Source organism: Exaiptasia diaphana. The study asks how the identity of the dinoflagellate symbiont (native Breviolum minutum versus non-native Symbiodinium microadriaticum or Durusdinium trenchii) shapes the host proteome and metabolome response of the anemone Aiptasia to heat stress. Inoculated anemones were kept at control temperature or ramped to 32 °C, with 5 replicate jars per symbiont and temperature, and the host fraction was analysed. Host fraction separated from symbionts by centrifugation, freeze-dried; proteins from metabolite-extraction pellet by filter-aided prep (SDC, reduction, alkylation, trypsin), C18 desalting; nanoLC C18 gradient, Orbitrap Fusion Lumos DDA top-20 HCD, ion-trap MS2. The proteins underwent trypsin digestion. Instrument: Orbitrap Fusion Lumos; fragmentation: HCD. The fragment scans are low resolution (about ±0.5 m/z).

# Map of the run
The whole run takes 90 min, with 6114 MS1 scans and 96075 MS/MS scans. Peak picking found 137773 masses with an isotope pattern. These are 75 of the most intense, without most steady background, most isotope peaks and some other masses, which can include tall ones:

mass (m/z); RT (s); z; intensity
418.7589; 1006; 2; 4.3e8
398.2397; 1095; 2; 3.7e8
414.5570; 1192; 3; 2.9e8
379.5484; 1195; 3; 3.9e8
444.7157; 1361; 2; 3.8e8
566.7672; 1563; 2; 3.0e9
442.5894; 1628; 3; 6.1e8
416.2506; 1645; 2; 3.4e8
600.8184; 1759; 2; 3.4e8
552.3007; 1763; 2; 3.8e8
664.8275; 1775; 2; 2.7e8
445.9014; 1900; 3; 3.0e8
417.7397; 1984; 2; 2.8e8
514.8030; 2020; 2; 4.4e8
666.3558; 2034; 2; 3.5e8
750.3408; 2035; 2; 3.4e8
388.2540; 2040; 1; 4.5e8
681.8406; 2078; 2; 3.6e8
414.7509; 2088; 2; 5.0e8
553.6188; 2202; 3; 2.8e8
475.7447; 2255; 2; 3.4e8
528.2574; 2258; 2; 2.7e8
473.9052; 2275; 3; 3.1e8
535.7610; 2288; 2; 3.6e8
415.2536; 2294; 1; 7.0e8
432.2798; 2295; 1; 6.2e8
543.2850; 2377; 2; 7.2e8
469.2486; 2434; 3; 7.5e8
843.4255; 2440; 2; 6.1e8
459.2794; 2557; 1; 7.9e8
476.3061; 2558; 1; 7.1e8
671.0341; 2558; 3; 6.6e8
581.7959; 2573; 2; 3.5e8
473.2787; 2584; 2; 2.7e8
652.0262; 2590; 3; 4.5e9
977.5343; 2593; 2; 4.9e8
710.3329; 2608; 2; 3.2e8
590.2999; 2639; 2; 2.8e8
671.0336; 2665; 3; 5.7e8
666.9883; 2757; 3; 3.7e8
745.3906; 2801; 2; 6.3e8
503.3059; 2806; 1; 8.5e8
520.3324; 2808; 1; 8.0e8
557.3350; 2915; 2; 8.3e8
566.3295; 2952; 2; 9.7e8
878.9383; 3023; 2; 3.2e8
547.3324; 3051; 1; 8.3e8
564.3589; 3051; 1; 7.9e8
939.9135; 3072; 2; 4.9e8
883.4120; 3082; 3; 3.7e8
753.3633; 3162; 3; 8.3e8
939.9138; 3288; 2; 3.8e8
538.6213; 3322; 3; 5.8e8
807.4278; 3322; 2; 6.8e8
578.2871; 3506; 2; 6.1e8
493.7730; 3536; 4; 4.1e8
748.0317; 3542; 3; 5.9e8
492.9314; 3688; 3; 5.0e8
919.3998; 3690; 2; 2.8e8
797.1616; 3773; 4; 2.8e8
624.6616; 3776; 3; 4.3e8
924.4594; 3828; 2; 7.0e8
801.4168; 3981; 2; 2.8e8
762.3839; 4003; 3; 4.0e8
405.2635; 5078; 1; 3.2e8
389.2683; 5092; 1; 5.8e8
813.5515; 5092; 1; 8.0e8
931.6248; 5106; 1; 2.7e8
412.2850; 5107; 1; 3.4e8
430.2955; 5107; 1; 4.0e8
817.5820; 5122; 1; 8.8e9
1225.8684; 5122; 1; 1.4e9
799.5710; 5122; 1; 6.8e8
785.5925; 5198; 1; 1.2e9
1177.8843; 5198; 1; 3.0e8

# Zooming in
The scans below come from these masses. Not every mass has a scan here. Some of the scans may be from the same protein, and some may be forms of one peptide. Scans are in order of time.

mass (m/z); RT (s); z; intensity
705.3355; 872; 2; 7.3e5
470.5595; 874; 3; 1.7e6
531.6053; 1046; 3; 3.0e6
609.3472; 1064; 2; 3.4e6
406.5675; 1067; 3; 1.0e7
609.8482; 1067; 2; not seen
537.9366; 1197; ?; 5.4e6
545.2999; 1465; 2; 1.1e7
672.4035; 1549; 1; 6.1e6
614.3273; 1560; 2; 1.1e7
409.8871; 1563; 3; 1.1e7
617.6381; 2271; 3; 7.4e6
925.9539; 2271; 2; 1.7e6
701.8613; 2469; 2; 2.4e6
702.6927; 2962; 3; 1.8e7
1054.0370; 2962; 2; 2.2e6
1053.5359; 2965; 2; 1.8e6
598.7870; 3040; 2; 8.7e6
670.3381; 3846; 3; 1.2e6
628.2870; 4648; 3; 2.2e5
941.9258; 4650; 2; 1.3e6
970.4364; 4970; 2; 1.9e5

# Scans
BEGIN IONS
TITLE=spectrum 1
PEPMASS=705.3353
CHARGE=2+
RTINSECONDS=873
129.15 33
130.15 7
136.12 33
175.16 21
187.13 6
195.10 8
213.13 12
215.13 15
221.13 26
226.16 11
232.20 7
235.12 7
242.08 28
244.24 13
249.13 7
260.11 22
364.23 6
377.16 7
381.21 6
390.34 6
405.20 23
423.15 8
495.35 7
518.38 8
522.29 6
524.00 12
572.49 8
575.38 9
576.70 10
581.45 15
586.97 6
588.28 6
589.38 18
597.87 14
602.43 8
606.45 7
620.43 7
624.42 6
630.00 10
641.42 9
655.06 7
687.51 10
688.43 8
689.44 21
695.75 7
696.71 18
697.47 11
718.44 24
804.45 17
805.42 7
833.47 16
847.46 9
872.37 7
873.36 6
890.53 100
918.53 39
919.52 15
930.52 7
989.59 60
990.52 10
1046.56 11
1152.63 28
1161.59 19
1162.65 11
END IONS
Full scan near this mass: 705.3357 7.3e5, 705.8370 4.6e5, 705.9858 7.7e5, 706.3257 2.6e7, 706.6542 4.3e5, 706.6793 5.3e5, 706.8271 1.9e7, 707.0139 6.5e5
Suggested sequence: TFDKNDNGTIER - 99%
Protein: EF-hand domain-containing protein (A0A913WQ02)
Fragment ions: 175.16 y1 | 221.13 a2 | 232.20 b2-NH3 | 249.13 b2 | 364.23 b3 | 518.38 y4 | 524.00 y9^2 | 572.49 y10-H2O^2 | 575.38 y5 | 581.45 y10^2 | 588.28 b5-H2O | 589.38 b5-NH3 | 606.45 b5 | 655.06 y11^2 | 689.44 y6 | 696.71 precursor-H2O^2 | 804.45 y7 | 805.42 y7 isotope | 918.53 y8 | 919.52 y8 isotope | 1046.56 y9 | 1161.59 y10 | 1162.65 y10 isotope

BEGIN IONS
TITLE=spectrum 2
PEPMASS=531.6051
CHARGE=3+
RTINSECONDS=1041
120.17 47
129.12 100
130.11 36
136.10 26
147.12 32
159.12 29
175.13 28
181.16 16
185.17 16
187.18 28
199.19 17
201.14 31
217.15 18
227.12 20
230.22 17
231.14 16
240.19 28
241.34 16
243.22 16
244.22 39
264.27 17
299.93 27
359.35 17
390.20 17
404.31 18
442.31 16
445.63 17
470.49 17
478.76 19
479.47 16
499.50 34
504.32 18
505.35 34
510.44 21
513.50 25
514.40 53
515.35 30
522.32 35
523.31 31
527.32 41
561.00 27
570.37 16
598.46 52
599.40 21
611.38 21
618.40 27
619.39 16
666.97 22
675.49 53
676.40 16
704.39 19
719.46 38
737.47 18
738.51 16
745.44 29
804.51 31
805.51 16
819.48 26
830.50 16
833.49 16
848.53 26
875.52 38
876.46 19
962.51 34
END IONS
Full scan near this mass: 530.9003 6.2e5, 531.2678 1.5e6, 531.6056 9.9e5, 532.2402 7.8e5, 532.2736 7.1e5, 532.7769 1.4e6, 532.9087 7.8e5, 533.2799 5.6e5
Suggested sequence: RQQNAFETLDKDK - 99%
Protein: EF-hand domain-containing protein (A0A913WQ02)
Fragment ions: 120.17 immonium F | 129.12 a1 or y1-H2O | 147.12 y1 | 264.27 b4^2 | 299.93 b5^2 | 390.20 y3 | 479.47 b8-H2O^2 | 505.35 y4 | 527.32 b4 | 570.37 a5 | 598.46 b5 | 599.40 b5 isotope | 618.40 y5 | 719.46 y6 | 745.44 b6 | 830.50 y7-H2O | 848.53 y7

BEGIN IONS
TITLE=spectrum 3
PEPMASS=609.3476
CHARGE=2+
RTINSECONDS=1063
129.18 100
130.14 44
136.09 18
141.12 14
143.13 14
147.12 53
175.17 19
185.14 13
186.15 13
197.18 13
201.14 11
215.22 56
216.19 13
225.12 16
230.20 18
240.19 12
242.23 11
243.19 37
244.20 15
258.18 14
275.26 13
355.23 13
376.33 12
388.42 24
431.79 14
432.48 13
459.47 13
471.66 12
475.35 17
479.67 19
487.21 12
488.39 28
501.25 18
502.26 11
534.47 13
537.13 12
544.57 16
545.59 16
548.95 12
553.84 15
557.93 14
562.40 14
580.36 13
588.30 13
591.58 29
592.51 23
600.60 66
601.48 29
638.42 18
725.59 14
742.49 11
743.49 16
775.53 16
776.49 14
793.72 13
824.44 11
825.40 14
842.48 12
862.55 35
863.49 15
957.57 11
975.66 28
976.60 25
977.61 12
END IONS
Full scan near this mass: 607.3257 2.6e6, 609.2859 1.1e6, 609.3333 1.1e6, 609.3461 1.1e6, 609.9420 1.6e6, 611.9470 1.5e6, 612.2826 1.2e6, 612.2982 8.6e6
Suggested sequence: ELLSHYVTKK - 99%
Protein: Uncharacterized protein (A0A913XPA4)
Fragment ions: 129.18 y1-H2O | 136.09 immonium Y | 147.12 y1 | 215.22 a2 | 225.12 b2-H2O | 243.19 b2 | 275.26 y2 | 376.33 y3 | 388.42 y6^2 | 431.79 y7^2 | 475.35 y4 | 488.39 y8^2 | 562.40 b5-H2O | 580.36 b5 | 600.60 precursor-H2O^2 | 638.42 y5 | 743.49 b6 | 775.53 y6 | 824.44 b7-H2O | 842.48 b7 | 862.55 y7 | 863.49 y7 isotope | 957.57 y8-H2O | 975.66 y8

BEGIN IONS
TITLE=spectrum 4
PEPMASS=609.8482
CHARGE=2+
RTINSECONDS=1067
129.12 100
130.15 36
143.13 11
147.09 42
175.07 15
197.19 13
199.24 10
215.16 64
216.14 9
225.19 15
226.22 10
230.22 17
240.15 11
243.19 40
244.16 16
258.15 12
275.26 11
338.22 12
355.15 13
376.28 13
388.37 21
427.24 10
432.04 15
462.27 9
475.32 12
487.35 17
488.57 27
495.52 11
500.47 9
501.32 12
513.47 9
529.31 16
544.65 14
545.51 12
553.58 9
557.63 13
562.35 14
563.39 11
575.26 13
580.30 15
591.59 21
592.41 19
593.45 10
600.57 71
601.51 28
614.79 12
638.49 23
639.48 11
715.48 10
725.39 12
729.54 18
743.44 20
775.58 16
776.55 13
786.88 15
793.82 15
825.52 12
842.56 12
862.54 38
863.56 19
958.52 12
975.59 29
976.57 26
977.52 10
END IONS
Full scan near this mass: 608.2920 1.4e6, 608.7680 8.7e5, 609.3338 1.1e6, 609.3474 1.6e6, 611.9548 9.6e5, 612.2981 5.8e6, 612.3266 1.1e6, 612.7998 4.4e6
Suggested sequence: ELLSHYVTKK via the M+1 peak - 99%
Protein: Uncharacterized protein (A0A913XPA4)
Fragment ions: 129.12 y1-H2O | 147.09 y1 | 215.16 a2 | 225.19 b2-H2O | 243.19 b2 | 275.26 y2 | 338.22 b3-H2O | 376.28 y3 | 388.37 y6^2 | 432.04 y7^2 | 475.32 y4 | 488.57 y8^2 | 562.35 b5-H2O | 580.30 b5 | 600.57 precursor-H2O^2 | 638.49 y5 | 639.48 y5 isotope | 725.39 b6-H2O | 743.44 b6 | 775.58 y6 | 842.56 b7 | 862.54 y7 | 863.56 y7 isotope | 975.59 y8

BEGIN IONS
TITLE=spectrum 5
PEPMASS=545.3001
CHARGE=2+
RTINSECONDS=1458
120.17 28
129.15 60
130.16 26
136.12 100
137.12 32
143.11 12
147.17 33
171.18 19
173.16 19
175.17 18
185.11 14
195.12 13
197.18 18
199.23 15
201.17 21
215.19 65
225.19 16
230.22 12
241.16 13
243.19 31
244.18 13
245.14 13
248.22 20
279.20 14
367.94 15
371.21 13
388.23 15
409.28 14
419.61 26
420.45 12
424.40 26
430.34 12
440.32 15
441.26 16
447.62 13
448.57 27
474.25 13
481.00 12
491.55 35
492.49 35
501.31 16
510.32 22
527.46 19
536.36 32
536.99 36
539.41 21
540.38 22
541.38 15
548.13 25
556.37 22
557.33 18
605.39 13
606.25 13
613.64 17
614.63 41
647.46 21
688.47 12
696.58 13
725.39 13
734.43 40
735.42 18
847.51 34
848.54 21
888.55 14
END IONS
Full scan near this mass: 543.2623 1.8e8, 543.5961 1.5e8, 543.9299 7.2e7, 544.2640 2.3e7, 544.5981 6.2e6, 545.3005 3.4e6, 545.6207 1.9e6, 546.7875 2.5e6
Against scan 3, this peptide measures about 128.10 Da lighter. Recurring here: that scan's b2 and y1. Shifted by that mass, divided by the ion's charge: that scan's y3 to 248.22 (y2 here), y5 to 510.32 (y4 here), y6 to 647.46 (y5 here), y7 to 734.43 (y6 here), y7^2 to 367.94 (y6^2 here).
Suggested sequence: ELLSHYVTK - 99%
Protein: Uncharacterized protein (A0A913XPA4)
Fragment ions: 129.15 y1-H2O | 136.12 immonium Y | 147.17 y1 | 215.19 a2 | 225.19 b2-H2O | 230.22 y2-H2O | 243.19 b2 | 248.22 y2 | 367.94 y6^2 | 424.40 y7^2 | 481.00 y8^2 | 510.32 y4 | 536.36 precursor-H2O^2 | 647.46 y5 | 725.39 b6-H2O | 734.43 y6 | 735.42 y6 isotope | 847.51 y7 | 848.54 y7 isotope

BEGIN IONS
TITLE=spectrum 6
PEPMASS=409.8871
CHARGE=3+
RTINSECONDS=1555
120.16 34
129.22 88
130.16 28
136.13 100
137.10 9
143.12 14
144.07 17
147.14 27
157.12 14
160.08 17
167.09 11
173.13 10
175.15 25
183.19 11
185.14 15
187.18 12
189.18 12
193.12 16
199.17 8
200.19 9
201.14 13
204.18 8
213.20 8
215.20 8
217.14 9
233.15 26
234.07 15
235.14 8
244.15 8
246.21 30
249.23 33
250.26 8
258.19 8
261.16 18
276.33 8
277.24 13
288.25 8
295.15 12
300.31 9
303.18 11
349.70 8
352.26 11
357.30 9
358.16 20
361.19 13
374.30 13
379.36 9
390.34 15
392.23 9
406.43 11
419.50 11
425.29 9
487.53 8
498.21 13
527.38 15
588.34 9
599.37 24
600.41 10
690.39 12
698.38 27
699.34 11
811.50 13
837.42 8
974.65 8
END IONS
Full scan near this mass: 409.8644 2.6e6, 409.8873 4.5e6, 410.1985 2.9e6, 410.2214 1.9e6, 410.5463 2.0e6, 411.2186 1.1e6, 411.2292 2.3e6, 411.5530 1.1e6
Suggested sequence: GVPYLVTHDAR - 99%
Protein: 40S ribosomal protein S4 (A0A913XD93)
Fragment ions: 129.22 a2 | 136.13 immonium Y | 157.12 b2 | 175.15 y1 | 246.21 y2 | 300.31 y5^2 | 349.70 y6^2 | 361.19 y3 | 406.43 y7^2 | 425.29 b8-H2O^2 | 498.21 y4 | 527.38 b10^2 or y9-H2O^2 | 599.37 y5 | 600.41 y5 isotope | 698.38 y6 | 699.34 y6 isotope | 811.50 y7 | 974.65 y8

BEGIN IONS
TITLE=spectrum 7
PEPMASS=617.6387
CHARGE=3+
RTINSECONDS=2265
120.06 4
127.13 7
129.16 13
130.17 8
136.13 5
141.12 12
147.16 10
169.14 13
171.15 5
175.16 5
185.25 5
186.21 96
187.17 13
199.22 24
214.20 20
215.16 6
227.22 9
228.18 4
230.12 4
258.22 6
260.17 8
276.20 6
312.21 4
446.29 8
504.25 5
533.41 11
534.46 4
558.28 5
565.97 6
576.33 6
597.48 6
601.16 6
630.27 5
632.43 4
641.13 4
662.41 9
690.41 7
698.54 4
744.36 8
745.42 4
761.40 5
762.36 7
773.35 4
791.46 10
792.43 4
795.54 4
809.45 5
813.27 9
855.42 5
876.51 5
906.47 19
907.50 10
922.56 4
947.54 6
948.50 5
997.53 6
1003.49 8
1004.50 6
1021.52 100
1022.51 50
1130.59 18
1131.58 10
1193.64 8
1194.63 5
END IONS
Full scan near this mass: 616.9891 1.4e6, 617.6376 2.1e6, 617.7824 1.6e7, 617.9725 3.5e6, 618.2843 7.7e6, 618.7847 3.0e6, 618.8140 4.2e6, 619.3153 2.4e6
Suggested sequence: ILNDDSPVSDYKIDEK - 99%
Protein: UV excision repair protein RAD23 (A0A913XLB2)
Fragment ions: 129.16 y1-H2O | 136.13 immonium Y | 147.16 y1 | 199.22 a2 | 227.22 b2 | 258.22 y2-H2O | 276.20 y2 | 504.25 y4 | 597.48 y10^2 | 632.43 y5 | 698.54 y12^2 | 795.54 y6 | 813.27 y14^2 | 997.53 y8 | 1193.64 y10 | 1194.63 y10 isotope

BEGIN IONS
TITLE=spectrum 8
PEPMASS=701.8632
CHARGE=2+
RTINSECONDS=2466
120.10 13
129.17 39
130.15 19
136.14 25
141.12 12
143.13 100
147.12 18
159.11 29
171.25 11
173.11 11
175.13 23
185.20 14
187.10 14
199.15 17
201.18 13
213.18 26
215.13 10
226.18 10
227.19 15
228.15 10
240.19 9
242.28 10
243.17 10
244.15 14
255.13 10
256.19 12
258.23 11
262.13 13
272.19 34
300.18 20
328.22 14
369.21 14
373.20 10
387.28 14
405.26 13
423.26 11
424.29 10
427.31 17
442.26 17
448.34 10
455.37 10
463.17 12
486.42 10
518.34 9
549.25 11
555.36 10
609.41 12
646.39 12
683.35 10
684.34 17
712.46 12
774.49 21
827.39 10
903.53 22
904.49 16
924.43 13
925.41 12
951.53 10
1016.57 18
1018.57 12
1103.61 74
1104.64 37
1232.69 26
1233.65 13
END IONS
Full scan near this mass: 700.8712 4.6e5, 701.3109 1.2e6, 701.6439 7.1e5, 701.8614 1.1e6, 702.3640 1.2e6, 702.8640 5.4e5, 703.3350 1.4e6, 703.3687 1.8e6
Suggested sequence: QEEIELFELPR - 90%
Protein: Leucine-rich repeat-containing protein 43-like (A0A913WVC8)
Fragment ions: 120.10 immonium F | 175.13 y1 | 240.19 b2-H2O | 255.13 y2-NH3 | 258.23 b2 | 272.19 y2 | 369.21 b3-H2O | 387.28 b3 | 774.49 y6 | 903.53 y7 | 904.49 y7 isotope | 1016.57 y8 | 1018.57 b8 | 1103.61 a9

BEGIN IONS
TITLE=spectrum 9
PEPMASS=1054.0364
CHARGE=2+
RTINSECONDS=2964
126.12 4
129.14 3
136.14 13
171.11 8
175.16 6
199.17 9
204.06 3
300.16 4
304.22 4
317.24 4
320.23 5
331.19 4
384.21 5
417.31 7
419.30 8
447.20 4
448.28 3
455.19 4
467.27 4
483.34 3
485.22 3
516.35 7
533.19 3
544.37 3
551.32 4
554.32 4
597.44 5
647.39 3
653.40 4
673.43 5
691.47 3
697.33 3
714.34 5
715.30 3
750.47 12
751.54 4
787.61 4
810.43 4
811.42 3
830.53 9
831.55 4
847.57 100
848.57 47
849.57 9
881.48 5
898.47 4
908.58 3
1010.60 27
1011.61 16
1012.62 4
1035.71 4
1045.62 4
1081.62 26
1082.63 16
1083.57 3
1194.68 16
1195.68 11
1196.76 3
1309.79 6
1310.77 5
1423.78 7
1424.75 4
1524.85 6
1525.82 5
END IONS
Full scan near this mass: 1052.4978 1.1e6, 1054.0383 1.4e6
Suggested sequence: VVYGYTNDLAYPPHVIER via the M+1 peak - 99%
Protein: Uncharacterized protein (A0A913XPA4)
Fragment ions: 136.14 immonium Y | 171.11 a2 | 175.16 y1 | 199.17 b2 | 304.22 y2 | 417.31 y3 | 419.30 b4 | 516.35 y4 | 554.32 a5 | 653.40 y5 | 750.47 y6 | 751.54 y6 isotope | 830.53 y7-NH3 | 831.55 y7-NH3 isotope | 847.57 y7 | 848.57 y7 isotope | 1010.60 y8 | 1011.61 y8 isotope | 1081.62 y9 | 1082.63 y9 isotope | 1194.68 y10 | 1195.68 y10 isotope | 1309.79 y11 | 1310.77 y11 isotope | 1423.78 y12 | 1424.75 y12 isotope | 1524.85 y13 | 1525.82 y13 isotope

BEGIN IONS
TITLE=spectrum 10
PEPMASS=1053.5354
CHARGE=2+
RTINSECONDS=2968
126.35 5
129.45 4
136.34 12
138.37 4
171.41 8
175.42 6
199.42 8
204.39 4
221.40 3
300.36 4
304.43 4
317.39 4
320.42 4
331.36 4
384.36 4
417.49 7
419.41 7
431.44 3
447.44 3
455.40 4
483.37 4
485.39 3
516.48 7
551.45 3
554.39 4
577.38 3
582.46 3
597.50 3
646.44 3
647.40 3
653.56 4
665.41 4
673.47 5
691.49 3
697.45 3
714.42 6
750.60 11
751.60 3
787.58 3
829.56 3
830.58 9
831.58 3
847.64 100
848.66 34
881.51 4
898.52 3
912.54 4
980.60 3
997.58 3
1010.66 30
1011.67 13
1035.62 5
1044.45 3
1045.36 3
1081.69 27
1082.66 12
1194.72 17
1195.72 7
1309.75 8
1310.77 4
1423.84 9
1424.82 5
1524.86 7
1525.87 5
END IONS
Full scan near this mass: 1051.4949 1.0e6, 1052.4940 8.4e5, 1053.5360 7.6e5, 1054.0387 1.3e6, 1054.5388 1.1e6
Suggested sequence: VVYGYTNDLAYPPHVIER - 99%
Protein: Uncharacterized protein (A0A913XPA4)
Fragment ions: 136.34 immonium Y | 171.41 a2 | 175.42 y1 | 199.42 b2 | 304.43 y2 | 417.49 y3 | 419.41 b4 | 516.48 y4 | 554.39 a5 | 582.46 b5 | 653.56 y5 | 665.41 b6-H2O | 750.60 y6 | 751.60 y6 isotope | 829.56 y7-H2O | 830.58 y7-NH3 | 831.58 y7-NH3 isotope | 847.64 y7 | 848.66 y7 isotope | 912.54 b8 | 1010.66 y8 | 1011.67 y8 isotope | 1081.69 y9 | 1082.66 y9 isotope | 1194.72 y10 | 1195.72 y10 isotope | 1309.75 y11 | 1310.77 y11 isotope | 1423.84 y12 | 1424.82 y12 isotope | 1524.86 y13 | 1525.87 y13 isotope

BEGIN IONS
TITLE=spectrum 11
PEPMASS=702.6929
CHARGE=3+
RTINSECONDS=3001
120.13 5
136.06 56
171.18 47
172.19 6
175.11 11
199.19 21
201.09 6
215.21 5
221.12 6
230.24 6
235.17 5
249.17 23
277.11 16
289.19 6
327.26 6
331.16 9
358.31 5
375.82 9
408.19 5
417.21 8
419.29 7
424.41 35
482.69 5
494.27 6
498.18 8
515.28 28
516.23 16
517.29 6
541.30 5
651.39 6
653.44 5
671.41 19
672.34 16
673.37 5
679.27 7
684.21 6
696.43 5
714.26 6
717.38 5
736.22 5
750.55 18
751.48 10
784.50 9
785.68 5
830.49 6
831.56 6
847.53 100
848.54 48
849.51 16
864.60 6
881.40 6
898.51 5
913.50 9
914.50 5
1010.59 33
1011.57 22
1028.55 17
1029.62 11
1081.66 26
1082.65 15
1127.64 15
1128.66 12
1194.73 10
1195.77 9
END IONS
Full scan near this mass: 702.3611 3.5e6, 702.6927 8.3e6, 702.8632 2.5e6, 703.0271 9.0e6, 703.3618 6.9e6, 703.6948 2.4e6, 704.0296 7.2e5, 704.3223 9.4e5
Same neutral mass as scan 10, in a different charge state. Shared peaks include scan 10's y1, y3, y5, y6, y7, y8, y9 and y10.
Suggested sequence: VVYGYTNDLAYPPHVIER - 99%
Protein: Uncharacterized protein (A0A913XPA4)
Fragment ions: 136.06 immonium Y | 171.18 a2 | 175.11 y1 | 199.19 b2 | 327.26 y5^2 | 375.82 y6^2 | 417.21 y3 | 419.29 b4 | 424.41 y7^2 | 541.30 y9^2 | 653.44 y5 | 750.55 y6 | 751.48 y6 isotope | 830.49 y7-NH3 | 847.53 y7 | 848.54 y7 isotope | 1010.59 y8 | 1011.57 y8 isotope | 1081.66 y9 | 1082.65 y9 isotope | 1194.73 y10 | 1195.77 y10 isotope

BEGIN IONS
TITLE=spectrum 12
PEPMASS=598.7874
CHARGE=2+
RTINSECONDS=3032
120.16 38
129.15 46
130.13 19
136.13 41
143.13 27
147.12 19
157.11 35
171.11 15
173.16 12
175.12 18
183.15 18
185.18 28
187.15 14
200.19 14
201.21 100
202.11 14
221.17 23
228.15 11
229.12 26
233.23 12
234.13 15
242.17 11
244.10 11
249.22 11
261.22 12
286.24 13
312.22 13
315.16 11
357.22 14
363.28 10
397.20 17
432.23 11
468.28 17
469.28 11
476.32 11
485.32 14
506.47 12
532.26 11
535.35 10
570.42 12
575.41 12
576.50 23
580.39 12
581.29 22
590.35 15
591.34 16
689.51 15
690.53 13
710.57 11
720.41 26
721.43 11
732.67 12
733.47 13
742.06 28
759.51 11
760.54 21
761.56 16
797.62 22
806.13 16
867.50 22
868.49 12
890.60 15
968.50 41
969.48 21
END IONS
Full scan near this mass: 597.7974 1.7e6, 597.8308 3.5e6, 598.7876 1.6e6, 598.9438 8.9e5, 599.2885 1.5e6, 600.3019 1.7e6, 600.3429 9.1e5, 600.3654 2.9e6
Suggested sequence: DITFEDLESK - 99%
Protein: NADH dehydrogenase [ubiquinone] 1 alpha subcomplex subunit 8 (A0A913XFI1)
Fragment ions: 120.16 immonium F | 129.15 y1-H2O | 147.12 y1 | 201.21 a2 | 229.12 b2 | 234.13 y2 | 312.22 b3-H2O | 363.28 y3 | 476.32 y4 | 591.34 y5 | 720.41 y6 | 867.50 y7 | 868.49 y7 isotope | 968.50 y8 | 969.48 y8 isotope

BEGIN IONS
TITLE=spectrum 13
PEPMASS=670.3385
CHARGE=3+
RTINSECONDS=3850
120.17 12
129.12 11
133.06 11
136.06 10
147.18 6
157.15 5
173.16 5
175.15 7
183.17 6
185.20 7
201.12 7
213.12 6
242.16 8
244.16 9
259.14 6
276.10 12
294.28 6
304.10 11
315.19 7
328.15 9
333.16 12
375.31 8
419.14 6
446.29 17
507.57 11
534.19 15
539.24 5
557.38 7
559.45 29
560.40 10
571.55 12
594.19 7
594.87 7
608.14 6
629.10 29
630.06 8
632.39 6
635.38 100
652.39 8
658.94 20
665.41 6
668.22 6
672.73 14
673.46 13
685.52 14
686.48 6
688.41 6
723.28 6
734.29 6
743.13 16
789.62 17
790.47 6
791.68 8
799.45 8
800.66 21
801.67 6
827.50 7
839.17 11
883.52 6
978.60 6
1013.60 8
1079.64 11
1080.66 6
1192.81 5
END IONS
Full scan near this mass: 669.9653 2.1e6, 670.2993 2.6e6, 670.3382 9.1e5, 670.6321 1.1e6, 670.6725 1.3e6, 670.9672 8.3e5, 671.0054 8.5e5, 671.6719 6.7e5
Suggested sequence: DGC[Carbamidomethyl]VDQAALTSLIKNEFK - 99%
Protein: EF-hand domain-containing protein (A0A913WQ02)
Fragment ions: 120.17 immonium F | 129.12 y1-H2O | 147.18 y1 | 173.16 b2 | 276.10 y2-H2O | 294.28 y2 | 315.19 b3-H2O | 333.16 b3 | 446.29 y7^2 | 658.94 y12-H2O^2 | 665.41 y5 | 668.22 y12^2 | 672.73 b13^2 | 789.62 y14^2 | 799.45 b8-H2O | 839.17 y15^2 | 978.60 y8 | 1079.64 y9 | 1080.66 y9 isotope | 1192.81 y10

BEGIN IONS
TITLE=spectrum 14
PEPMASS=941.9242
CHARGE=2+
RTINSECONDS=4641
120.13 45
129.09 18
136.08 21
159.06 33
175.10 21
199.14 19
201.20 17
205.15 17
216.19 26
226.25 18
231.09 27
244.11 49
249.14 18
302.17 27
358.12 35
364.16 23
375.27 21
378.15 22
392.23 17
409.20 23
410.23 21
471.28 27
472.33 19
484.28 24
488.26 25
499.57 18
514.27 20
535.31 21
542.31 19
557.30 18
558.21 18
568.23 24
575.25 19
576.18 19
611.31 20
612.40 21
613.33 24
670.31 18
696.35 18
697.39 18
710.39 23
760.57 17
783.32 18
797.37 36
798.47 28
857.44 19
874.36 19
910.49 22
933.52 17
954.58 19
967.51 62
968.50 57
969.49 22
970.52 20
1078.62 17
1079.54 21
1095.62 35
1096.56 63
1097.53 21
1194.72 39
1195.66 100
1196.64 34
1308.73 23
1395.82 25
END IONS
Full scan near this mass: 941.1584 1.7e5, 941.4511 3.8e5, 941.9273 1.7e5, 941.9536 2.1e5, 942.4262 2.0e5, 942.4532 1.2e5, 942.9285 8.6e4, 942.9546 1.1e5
Suggested sequence: NENLAANFLLSQGFDDD - 99%
Protein: UV excision repair protein RAD23 (A0A913XLB2)
Fragment ions: 120.13 immonium F | 216.19 a2 | 231.09 y2-H2O | 244.11 b2 | 249.14 y2 | 358.12 b3 | 364.16 y3 | 471.28 b4 | 514.27 a5 | 542.31 b5 | 568.23 y5 | 613.33 b6 | 696.35 y6 | 710.39 b7-NH3 | 783.32 y7 | 857.44 b8-NH3 | 874.36 b8

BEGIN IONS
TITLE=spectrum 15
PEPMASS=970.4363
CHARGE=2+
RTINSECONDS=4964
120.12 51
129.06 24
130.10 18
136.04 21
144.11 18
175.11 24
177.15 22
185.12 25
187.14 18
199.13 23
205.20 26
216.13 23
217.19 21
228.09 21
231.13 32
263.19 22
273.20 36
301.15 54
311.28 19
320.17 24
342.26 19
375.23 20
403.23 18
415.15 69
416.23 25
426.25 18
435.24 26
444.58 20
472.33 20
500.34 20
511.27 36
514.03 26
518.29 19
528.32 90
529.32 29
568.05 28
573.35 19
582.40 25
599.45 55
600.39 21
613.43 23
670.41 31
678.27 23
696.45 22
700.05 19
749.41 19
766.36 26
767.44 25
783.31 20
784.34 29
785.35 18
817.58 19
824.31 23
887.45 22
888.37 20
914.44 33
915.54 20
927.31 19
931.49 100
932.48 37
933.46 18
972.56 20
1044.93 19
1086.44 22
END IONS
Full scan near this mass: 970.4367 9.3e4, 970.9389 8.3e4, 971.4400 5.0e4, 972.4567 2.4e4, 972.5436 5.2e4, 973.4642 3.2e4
Relative to scan 14, this peptide measures about 57.02 Da heavier. Shared peaks include scan 14's y6 and y7. Moved by the same mass: scan 14's b2 to 301.15, b3 to 415.15, b4 to 528.32, b5 to 599.45, b6 to 670.41.
Suggested sequence: [Carbamidomethyl]-NENLAANFLLSQGFDDD - 75% or something else - 25%
Protein: UV excision repair protein RAD23 (A0A913XLB2), if the peptide is right
Fragment ions: 120.12 immonium F | 144.11 a1 | 231.13 y2-H2O | 273.20 a2 | 301.15 b2 | 415.15 b3 | 416.23 b3 isotope | 500.34 a4 | 511.27 y4 | 528.32 b4 | 529.32 b4 isotope | 582.40 b5-NH3 | 599.45 b5 | 600.39 b5 isotope | 670.41 b6 | 678.27 y6-H2O | 696.45 y6 | 766.36 b7-H2O or y7-NH3 | 783.31 y7 | 784.34 b7 | 785.35 b7 isotope | 914.44 b8-NH3 | 915.54 b8-NH3 isotope | 931.49 b8 | 932.48 b8 isotope

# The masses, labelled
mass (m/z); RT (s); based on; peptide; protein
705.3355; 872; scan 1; TFDKNDNGTIER; EF-hand domain-containing protein (A0A913WQ02)
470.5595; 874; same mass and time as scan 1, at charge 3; TFDKNDNGTIER; EF-hand domain-containing protein (A0A913WQ02)
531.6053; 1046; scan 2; RQQNAFETLDKDK; EF-hand domain-containing protein (A0A913WQ02)
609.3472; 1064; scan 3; ELLSHYVTKK; Uncharacterized protein (A0A913XPA4)
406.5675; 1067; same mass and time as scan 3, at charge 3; ELLSHYVTKK; Uncharacterized protein (A0A913XPA4)
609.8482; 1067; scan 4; ELLSHYVTKK via the M+1 peak; Uncharacterized protein (A0A913XPA4)
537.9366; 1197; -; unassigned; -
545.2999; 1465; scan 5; ELLSHYVTK; Uncharacterized protein (A0A913XPA4)
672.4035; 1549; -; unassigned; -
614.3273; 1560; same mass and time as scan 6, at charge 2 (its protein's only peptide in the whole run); GVPYLVTHDAR; 40S ribosomal protein S4 (A0A913XD93) (rests on one peptide)
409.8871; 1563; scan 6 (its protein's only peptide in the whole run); GVPYLVTHDAR; 40S ribosomal protein S4 (A0A913XD93) (rests on one peptide)
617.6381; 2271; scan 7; ILNDDSPVSDYKIDEK; UV excision repair protein RAD23 (A0A913XLB2)
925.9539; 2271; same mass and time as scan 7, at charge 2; ILNDDSPVSDYKIDEK; UV excision repair protein RAD23 (A0A913XLB2)
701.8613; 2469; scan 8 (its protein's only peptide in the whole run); QEEIELFELPR; Leucine-rich repeat-containing protein 43-like (A0A913WVC8) (rests on one peptide)
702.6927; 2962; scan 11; VVYGYTNDLAYPPHVIER; Uncharacterized protein (A0A913XPA4)
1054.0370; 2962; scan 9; VVYGYTNDLAYPPHVIER via the M+1 peak; Uncharacterized protein (A0A913XPA4)
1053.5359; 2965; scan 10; VVYGYTNDLAYPPHVIER; Uncharacterized protein (A0A913XPA4)
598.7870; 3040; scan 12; DITFEDLESK; NADH dehydrogenase [ubiquinone] 1 alpha subcomplex subunit 8 (A0A913XFI1)
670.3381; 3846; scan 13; DGC[Carbamidomethyl]VDQAALTSLIKNEFK; EF-hand domain-containing protein (A0A913WQ02)
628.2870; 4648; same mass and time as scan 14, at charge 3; NENLAANFLLSQGFDDD; UV excision repair protein RAD23 (A0A913XLB2)
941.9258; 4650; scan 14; NENLAANFLLSQGFDDD; UV excision repair protein RAD23 (A0A913XLB2)
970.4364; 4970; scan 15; [Carbamidomethyl]-NENLAANFLLSQGFDDD (uncertain); UV excision repair protein RAD23 (A0A913XLB2), if the peptide is right

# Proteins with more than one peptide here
- Scans 1, 2 and 13: 3 peptides of EF-hand domain-containing protein (A0A913WQ02). These scans cover residues 19-36, 97-108 and 124-136 of its 156 residues.
- Scans 3, 4, 5, 9, 10 and 11: 3 peptides of Uncharacterized protein (A0A913XPA4). These scans cover residues 71-80 and 115-132 of its 139 residues.
- Scans 7 and 14: 2 peptides of UV excision repair protein RAD23 (A0A913XLB2). These scans cover residues 51-66 and 369-385 of its 385 residues. Scan 15 may belong here too.